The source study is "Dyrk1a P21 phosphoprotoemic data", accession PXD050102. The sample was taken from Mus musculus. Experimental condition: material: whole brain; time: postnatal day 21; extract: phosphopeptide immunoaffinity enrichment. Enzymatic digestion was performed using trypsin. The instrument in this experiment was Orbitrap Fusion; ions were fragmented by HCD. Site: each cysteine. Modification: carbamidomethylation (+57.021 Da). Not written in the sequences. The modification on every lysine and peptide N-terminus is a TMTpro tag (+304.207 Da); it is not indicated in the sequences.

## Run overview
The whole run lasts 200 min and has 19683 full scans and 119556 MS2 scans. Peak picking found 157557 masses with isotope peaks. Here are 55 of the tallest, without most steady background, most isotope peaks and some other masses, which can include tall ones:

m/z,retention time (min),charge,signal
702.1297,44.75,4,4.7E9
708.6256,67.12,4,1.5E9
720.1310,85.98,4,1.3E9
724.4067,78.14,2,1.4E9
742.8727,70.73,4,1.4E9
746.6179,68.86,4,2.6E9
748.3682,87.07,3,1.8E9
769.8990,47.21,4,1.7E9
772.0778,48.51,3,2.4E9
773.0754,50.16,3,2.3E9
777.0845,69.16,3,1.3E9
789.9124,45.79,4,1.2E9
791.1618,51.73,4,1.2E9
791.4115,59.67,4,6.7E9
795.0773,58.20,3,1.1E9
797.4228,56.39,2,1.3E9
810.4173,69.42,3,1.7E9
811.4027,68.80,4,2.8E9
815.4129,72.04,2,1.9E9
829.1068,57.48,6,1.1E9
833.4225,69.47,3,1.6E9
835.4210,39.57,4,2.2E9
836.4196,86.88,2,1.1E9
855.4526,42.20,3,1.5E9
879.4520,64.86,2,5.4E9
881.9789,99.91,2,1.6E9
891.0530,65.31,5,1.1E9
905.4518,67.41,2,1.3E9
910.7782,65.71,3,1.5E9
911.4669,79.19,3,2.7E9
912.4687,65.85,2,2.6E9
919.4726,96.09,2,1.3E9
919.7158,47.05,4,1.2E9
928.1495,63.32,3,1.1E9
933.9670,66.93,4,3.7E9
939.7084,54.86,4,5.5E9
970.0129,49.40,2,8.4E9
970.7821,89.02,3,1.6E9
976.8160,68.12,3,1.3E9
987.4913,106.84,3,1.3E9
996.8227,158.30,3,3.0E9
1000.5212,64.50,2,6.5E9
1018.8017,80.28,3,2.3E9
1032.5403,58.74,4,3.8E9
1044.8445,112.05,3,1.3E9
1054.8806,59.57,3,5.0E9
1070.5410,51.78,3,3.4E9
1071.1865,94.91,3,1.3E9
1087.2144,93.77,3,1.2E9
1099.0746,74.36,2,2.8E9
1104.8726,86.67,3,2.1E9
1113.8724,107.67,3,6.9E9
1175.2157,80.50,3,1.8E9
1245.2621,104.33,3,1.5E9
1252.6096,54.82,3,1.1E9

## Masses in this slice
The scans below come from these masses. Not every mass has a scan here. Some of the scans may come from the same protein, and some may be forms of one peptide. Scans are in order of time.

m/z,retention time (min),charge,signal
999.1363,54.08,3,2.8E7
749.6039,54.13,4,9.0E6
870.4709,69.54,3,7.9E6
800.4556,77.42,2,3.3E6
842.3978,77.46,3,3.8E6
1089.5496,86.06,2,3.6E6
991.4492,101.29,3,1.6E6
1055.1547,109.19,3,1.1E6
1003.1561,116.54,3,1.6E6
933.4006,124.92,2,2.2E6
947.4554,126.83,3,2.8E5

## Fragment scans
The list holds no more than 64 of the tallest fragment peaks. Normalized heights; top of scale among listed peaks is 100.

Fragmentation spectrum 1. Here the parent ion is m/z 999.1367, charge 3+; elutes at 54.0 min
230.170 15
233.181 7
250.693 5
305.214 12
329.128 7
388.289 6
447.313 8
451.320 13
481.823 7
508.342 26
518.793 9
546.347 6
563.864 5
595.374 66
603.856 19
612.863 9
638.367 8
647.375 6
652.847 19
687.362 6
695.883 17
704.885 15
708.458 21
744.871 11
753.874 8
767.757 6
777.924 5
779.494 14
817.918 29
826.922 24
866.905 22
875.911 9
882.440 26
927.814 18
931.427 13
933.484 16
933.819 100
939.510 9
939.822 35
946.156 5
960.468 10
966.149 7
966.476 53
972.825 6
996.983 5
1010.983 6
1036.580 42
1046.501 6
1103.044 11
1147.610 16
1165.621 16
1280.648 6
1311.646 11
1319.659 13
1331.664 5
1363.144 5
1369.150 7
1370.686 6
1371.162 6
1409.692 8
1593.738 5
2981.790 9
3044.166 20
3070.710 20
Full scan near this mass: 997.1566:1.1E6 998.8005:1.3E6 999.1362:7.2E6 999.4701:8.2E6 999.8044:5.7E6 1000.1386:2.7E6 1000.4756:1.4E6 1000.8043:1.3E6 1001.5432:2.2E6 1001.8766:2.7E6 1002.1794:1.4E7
Putative peptide: KRS(+79.97)EDS(+79.97)DEDEPCAISGK - 99%
From: Rho GTPase-activating protein 7 (Dlc1, Q9R0Z9)
Assignments: whole tag (305.214) | internal-PCA (329.128) | b2++ (447.313) | y1 (451.320) | b3-H3PO4++ (481.823) | y2 (508.342) | y7++ (518.793) | b4-H3PO4++ (546.347) | y3 (595.374) | b5-H3PO4++ (603.856) | b5++ (652.847) | b6-H3PO4++ (687.362) | y4 (708.458) | b7-H3PO4++ (744.871) | y5 (779.494) | b9-H3PO4++ (866.905) | b10-H3PO4++ (931.427) | precursor-H3PO4+++ (966.476) | y7 (1036.580) | y8-H2O (1147.610) | y8 (1165.621) | y9 (1280.648) | y10 (1409.692) | y12-H3PO4 (1593.738)

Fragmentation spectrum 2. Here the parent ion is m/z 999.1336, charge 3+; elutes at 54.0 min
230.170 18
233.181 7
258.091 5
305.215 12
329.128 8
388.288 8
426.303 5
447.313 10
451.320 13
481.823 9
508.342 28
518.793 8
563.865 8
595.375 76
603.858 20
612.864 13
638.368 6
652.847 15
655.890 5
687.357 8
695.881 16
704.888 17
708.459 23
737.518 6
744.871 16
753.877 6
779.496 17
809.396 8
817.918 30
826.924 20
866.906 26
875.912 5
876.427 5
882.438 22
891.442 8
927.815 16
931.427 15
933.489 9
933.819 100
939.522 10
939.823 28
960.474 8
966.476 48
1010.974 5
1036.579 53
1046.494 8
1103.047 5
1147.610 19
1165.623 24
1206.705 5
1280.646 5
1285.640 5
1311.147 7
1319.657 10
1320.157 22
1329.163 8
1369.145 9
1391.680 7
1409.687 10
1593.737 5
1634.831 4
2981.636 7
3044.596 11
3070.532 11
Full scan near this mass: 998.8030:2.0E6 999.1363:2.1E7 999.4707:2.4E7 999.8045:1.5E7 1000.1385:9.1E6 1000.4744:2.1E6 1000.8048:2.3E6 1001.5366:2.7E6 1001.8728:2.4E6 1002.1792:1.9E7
The same precursor as scan 1 and at about the same time. Shared peaks include scan 1's y3, y4, y5, y7, y7++, y8, y9 and y10.
Putative peptide: KRS(+79.97)EDS(+79.97)DEDEPCAISGK - 99%
From: Rho GTPase-activating protein 7 (Dlc1, Q9R0Z9)
Assignments: internal-PC (258.091) | whole tag (305.215) | internal-PCA (329.128) | b2++ (447.313) | y1 (451.320) | b3-H3PO4++ (481.823) | y2 (508.342) | y7++ (518.793) | y3 (595.375) | b5-H3PO4++ (603.858) | b5++ (652.847) | b6-H3PO4++ (687.357) | y4 (708.459) | b1 (737.518) | b7-H3PO4++ (744.871) | y5 (779.496) | b8-H3PO4++ (809.396) | b9-H3PO4++ (866.906) | b10-H3PO4++ (931.427) | y6 (939.522) | precursor-H3PO4+++ (966.476) | y7 (1036.579) | y8-H2O (1147.610) | y8 (1165.623) | b5-H3PO4 (1206.705) | y9 (1280.646) | y10-H2O (1391.680) | y10 (1409.687) | y12-H3PO4 (1593.737)

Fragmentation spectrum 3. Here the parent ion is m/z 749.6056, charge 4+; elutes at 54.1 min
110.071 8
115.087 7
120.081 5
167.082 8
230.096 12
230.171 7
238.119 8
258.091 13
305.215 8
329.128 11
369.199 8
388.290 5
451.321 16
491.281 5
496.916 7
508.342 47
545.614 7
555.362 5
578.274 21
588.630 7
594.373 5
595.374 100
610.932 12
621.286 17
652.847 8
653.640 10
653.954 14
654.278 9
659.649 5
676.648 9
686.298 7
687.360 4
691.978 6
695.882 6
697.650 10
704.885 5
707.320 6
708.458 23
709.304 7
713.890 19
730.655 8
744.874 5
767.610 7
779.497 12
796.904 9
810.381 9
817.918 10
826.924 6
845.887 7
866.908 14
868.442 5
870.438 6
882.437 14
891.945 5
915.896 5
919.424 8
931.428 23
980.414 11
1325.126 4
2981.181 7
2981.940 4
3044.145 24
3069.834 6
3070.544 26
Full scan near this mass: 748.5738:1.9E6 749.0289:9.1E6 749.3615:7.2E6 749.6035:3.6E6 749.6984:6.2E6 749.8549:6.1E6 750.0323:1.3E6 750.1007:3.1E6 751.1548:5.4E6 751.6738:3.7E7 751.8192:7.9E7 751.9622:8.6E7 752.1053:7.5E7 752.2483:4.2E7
The same neutral mass as scan 1, in a different charge state and at about the same time. Shared peaks include scan 1's b5++, y1, y2, y3, y4 and y5.
Putative peptide: KRS(+79.97)EDS(+79.97)DEDEPCAISGK - 99%
From: Rho GTPase-activating protein 7 (Dlc1, Q9R0Z9)
Assignments: internal-PC-CO (230.096) | internal-PC (258.091) | whole tag (305.215) | internal-PCA (329.128) | y1 (451.321) | y2 (508.342) | y3 (595.374) | b9+++ (610.932) | b5++ (652.847) | b11+++ (686.298) | b6-H3PO4++ (687.360) | y4 (708.458) | b7-H3PO4++ (744.874) | y5 (779.497) | b9-H3PO4++ (866.908) | b9++ (915.896) | b10-H3PO4++ (931.428) | b10++ (980.414)

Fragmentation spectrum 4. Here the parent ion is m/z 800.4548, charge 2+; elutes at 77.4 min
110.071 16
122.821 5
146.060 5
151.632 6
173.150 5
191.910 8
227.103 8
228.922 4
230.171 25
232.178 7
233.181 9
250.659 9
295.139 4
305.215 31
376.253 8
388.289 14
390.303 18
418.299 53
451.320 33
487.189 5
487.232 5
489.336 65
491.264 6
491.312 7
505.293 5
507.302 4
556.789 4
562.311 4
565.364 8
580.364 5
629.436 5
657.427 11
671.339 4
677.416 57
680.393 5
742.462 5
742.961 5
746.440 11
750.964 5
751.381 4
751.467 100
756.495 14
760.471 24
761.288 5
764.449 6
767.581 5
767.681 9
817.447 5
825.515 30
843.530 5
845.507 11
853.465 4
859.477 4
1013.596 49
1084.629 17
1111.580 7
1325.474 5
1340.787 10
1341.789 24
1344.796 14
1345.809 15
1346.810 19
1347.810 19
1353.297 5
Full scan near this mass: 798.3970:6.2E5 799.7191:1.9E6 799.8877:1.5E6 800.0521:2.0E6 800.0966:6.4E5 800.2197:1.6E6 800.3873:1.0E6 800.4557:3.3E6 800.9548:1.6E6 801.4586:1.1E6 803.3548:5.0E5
Putative peptide: LAPAVS(+79.97)PEK - 99%
From: Cystin-1 (Cys1, Q8R4T1)
Assignments: internal-PE (227.103) | whole tag (305.215) | a1 (390.303) | b1 (418.299) | y1 (451.320) | b2 (489.336) | y7-H3PO4++ (507.302) | y2 (580.364) | a4 (629.436) | b4 (657.427) | y3 (677.416) | y4-H3PO4 (746.440) | precursor-H3PO4++ (751.467) | b5 (756.495) | b6-H3PO4 (825.515) | y5-H3PO4 (845.507) | y7-H3PO4 (1013.596) | y8-H3PO4 (1084.629) | y7 (1111.580)

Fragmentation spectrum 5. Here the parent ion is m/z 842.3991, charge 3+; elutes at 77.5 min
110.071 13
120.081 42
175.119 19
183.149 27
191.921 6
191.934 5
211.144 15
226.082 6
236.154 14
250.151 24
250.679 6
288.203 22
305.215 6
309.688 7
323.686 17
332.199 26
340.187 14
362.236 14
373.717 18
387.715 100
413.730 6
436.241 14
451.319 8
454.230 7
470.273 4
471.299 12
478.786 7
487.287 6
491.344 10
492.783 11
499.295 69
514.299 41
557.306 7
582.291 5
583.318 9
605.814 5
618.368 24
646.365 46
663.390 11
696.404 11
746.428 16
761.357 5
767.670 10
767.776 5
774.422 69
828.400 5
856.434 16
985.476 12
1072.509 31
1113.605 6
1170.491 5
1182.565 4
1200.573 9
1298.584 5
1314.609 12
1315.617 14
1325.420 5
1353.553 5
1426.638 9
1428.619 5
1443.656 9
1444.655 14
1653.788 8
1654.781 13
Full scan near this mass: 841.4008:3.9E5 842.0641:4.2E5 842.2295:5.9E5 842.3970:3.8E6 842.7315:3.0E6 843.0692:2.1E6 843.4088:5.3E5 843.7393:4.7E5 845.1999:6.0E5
Putative peptide: GHFQPLENQSECLS(+79.97)PELR - 99%
From: Zinc finger protein 655 (Znf655, Q9CZP3)
Assignments: Imm-H (110.071) | Imm-F (120.081) | y1 (175.119) | internal-PL-CO (183.149) | internal-PL (211.144) | b2++ (250.151) | y2 (288.203) | whole tag (305.215) | b3++ (323.686) | internal-PLE (340.187) | b1 (362.236) | b4++ (387.715) | b5++ (436.241) | internal-PLEN (454.230) | a2 (471.299) | b6++ (492.783) | b2 (499.295) | y4 (514.299) | b7++ (557.306) | internal-PLENQ (582.291) | y5-H3PO4 (583.318) | b8-NH3++ (605.814) | a3 (618.368) | b3 (646.365) | y6-H3PO4 (696.404) | a4 (746.428) | b4 (774.422) | y7-H3PO4 (856.434) | y8-H3PO4 (985.476) | y9-H3PO4 (1072.509) | b7 (1113.605) | y9 (1170.491) | y10-H3PO4 (1200.573) | y11-H3PO4 (1314.609) | y11-H3PO4 M+1 (1315.617) | y12-H3PO4 (1443.656) | y12-H3PO4 M+1 (1444.655) | y14-H3PO4 (1653.788) | y14-H3PO4 M+1 (1654.781)

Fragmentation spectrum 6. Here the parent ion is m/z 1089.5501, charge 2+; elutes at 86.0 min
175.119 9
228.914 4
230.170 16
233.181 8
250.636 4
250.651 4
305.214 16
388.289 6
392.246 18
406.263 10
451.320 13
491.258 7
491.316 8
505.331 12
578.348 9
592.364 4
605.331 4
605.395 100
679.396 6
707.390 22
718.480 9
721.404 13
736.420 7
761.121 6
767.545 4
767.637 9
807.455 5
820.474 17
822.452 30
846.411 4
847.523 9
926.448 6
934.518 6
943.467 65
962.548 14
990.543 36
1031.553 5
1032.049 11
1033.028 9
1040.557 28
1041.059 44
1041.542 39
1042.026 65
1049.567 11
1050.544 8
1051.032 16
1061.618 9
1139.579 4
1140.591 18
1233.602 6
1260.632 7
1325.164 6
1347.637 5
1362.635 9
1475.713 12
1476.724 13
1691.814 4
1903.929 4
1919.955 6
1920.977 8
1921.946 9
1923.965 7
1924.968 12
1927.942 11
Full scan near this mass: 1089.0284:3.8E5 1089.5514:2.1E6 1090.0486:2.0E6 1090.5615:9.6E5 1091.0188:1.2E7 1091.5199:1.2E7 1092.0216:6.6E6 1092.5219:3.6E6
Putative peptide: SVSEINS(+79.97)DDELPGK - 99%
From: TATA element modulatory factor (Tmf1, B9EKI3)
Assignments: whole tag (305.214) | b1 (392.246) | y1 (451.320) | b2 (491.316) | b3 (578.348) | y3 (605.395) | a4 (679.396) | b4 (707.390) | y4 (718.480) | b5 (820.474) | y5 (847.523) | b6 (934.518) | y6 (962.548) | precursor-H3PO4++ (1040.557) | precursor-H3PO4++ M+1 (1041.059) | b9-H3PO4 (1233.602) | y9-H3PO4 (1260.632) | b10-H3PO4 (1362.635) | b11-H3PO4 (1475.713) | b11-H3PO4 M+1 (1476.724)

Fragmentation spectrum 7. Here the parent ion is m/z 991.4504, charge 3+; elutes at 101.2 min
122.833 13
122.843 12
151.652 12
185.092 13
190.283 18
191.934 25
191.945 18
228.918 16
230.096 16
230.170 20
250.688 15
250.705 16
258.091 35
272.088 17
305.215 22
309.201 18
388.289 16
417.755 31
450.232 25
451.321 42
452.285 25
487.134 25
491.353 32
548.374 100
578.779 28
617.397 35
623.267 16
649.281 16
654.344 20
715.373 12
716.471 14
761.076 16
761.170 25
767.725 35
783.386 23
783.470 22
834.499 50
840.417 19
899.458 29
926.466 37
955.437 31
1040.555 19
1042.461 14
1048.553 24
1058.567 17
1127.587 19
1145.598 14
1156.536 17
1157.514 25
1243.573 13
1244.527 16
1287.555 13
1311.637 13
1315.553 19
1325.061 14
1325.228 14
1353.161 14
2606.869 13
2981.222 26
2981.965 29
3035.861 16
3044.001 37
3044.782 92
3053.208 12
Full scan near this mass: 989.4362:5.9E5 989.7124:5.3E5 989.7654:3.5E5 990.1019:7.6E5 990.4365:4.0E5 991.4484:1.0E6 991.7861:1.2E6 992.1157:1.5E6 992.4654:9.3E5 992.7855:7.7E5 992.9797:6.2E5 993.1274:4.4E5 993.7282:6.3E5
Putative peptide: FSDEGDSDSALDSVSPCPSS(+79.97)PK - 99%
From: Rho GTPase-activating protein 7 (Dlc1, Q9R0Z9)
Assignments: whole tag (305.215) | y3-H3PO4++ (309.201) | y5++ (450.232) | y1 (451.321) | b1 (452.285) | y2 (548.374) | y7++ (578.779) | y3-H3PO4 (617.397) | b3 (654.344) | y3 (715.373) | b4 (783.386) | b5 (840.417) | y5 (899.458) | b6 (955.437) | b7 (1042.461) | y7-H3PO4 (1058.567) | y8-H3PO4 (1145.598) | y7 (1156.536) | y8 (1243.573) | b9 (1244.527) | b10 (1315.553)

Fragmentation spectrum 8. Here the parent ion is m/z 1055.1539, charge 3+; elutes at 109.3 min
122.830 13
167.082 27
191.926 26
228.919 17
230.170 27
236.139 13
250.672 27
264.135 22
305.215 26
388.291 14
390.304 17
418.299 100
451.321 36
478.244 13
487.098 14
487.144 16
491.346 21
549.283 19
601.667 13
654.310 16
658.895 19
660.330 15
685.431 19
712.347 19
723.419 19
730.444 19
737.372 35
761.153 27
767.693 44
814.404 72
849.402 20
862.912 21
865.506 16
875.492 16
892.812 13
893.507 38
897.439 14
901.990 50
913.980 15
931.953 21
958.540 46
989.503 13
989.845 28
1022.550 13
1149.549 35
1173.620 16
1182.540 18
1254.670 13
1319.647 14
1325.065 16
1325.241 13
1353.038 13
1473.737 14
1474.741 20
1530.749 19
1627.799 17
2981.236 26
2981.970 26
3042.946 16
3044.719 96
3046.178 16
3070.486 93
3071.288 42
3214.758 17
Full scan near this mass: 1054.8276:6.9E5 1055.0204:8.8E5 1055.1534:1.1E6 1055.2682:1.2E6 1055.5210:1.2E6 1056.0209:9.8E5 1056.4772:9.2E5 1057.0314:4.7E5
Putative peptide: LPNTYPNS(+79.97)PS(+79.97)PGPGGLGGSVHYATMAR isolated at M+1 - 98%
From: Dedicator of cytokinesis protein 7 (Dock7, Q8R1A4)
Assignments: whole tag (305.215) | a1 (390.304) | b1 (418.299) | y4 (478.244) | y5 (549.283) | y13++ (660.330) | y6 (712.347) | b4 (730.444) | y15++ (737.372) | y17++ (814.404) | y7 (849.402) | a5 (865.506) | b5-H2O (875.492) | b5 (893.507) | y19-H3PO4++ (897.439) | y11 (1149.549) | b8-H3PO4 (1173.620) | y13 (1319.647) | y15 (1473.737) | y15 M+1 (1474.741) | y16 (1530.749) | y17 (1627.799)

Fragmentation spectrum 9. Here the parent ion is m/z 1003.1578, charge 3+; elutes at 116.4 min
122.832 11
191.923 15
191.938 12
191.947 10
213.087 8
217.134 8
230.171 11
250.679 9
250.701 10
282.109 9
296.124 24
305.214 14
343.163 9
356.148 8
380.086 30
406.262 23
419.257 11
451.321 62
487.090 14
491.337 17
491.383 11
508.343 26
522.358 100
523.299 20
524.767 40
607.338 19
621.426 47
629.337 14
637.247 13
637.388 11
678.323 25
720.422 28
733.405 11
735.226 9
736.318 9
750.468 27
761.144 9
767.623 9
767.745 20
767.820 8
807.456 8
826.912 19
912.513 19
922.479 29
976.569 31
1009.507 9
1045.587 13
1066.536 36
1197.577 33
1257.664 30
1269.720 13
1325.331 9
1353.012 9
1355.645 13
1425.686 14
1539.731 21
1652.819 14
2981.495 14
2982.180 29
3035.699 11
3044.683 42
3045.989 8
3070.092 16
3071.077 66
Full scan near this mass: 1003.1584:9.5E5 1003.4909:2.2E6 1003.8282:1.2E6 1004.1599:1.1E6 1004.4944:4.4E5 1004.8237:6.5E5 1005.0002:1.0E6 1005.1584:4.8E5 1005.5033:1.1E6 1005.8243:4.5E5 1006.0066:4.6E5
Putative peptide: NSTLSDSGMIDNLPDS(+79.97)PEEVAK - 99%
From: SH3 domain-binding protein 4 (Sh3bp4, Q921I6)
Assignments: internal-PD (213.087) | whole tag (305.214) | internal-IDN (343.163) | internal-PEE (356.148) | internal-PDS(+79.97) (380.086) | b1 (419.257) | y1 (451.321) | y2 (522.358) | y7-H3PO4++ (523.299) | b3 (607.338) | y3 (621.426) | y9-H3PO4++ (629.337) | y9++ (678.323) | b4 (720.422) | internal-PDS(+79.97)PEE (735.226) | y4 (750.468) | b5 (807.456) | b6 (922.479) | y6 (976.569) | b7 (1009.507) | y7-H3PO4 (1045.587) | b8 (1066.536) | b9 (1197.577) | y9-H3PO4 (1257.664) | y9 (1355.645) | b11 (1425.686) | b12 (1539.731) | b13 (1652.819)

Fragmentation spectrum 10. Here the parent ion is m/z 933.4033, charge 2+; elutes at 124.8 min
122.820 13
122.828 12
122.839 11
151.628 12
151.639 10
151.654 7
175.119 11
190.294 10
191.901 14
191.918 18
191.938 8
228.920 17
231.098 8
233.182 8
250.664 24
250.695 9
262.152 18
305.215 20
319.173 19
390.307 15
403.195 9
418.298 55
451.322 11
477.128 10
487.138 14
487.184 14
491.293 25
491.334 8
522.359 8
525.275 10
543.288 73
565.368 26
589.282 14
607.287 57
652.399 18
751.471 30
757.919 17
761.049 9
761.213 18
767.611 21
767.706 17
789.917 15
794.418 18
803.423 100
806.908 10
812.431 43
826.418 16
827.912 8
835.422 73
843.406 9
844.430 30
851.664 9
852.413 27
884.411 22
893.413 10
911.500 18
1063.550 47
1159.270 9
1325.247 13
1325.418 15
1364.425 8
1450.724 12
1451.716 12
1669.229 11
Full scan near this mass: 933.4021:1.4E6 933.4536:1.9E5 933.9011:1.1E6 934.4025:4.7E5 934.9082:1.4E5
Putative peptide: LFSVCS(+79.97)T(+79.97)PTM(+15.99)SR - 95%
From: TATA element modulatory factor (Tmf1, B9EKI3)
Assignments: y1 (175.119) | y2 (262.152) | whole tag (305.215) | a1 (390.307) | b1 (418.298) | y5-CH4SO (543.288) | b2 (565.368) | y5-H2O (589.282) | y5 (607.287) | b3 (652.399) | b4 (751.471) | precursor-H3PO4++ (884.411) | b5 (911.500)

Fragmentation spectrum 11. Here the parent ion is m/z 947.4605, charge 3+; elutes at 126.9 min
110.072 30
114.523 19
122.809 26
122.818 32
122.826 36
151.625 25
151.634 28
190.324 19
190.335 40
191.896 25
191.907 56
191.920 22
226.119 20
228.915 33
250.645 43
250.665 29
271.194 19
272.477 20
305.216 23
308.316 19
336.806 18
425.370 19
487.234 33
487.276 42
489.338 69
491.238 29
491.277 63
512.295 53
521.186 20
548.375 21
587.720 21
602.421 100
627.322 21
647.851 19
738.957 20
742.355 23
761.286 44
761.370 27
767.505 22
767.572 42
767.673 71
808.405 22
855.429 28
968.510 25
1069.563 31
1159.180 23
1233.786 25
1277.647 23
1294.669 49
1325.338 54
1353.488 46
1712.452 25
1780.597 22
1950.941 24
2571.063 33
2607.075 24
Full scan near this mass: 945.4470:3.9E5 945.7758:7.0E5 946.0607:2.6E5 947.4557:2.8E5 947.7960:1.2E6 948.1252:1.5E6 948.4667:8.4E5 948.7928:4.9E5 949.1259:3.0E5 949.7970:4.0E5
Putative peptide: ALLPS(+79.97)GSYEEDPQTILDDHLSR - 55%; or ALLPSGSY(+79.97)EEDPQTILDDHLSR - 20%; or ALLPSGS(+79.97)YEEDPQTILDDHLSR - 15%
The doubt is over which residue is modified.
From: Axin-2 (Axin2, O88566)
Assignments, assuming the first: Imm-H (110.072) | whole tag (305.216) | b2 (489.338) | y4 (512.295) | b3 (602.421) | y5 (627.322) | y11++ (647.851) | y6 (742.355) | y13-NH3++ (761.370) | y7 (855.429) | y8 (968.510) | y9 (1069.563) | y11-NH3 (1277.647) | y11 (1294.669)

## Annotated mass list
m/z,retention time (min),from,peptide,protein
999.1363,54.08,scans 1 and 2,KRS(+79.97)EDS(+79.97)DEDEPCAISGK,Dlc1
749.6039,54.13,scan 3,KRS(+79.97)EDS(+79.97)DEDEPCAISGK,Dlc1
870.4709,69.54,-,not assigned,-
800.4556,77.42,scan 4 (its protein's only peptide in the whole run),LAPAVS(+79.97)PEK,Cys1 (rests on one peptide)
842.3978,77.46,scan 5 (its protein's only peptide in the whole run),GHFQPLENQSECLS(+79.97)PELR,Znf655 (rests on one peptide)
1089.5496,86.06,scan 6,SVSEINS(+79.97)DDELPGK,Tmf1
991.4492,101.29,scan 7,FSDEGDSDSALDSVSPCPSS(+79.97)PK,Dlc1
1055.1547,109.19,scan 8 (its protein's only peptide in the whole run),LPNTYPNS(+79.97)PS(+79.97)PGPGGLGGSVHYATMAR isolated at M+1,Dock7 (rests on one peptide)
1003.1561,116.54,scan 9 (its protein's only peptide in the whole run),NSTLSDSGMIDNLPDS(+79.97)PEEVAK,Sh3bp4 (rests on one peptide)
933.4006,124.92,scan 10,LFSVCS(+79.97)T(+79.97)PTM(+15.99)SR,Tmf1
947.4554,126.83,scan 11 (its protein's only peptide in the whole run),ALLPS(+79.97)GSYEEDPQTILDDHLSR (site uncertain),Axin2 (rests on one peptide)

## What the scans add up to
- Scans 1, 2, 3 and 7: 2 peptides of Rho GTPase-activating protein 7 (Dlc1, Q9R0Z9). These scans cover residues 84-100 and 491-512 of its 1092 residues.
- Scans 6 and 10: 2 peptides of TATA element modulatory factor (Tmf1, B9EKI3). These scans cover residues 334-347 and 921-932 of its 1091 residues.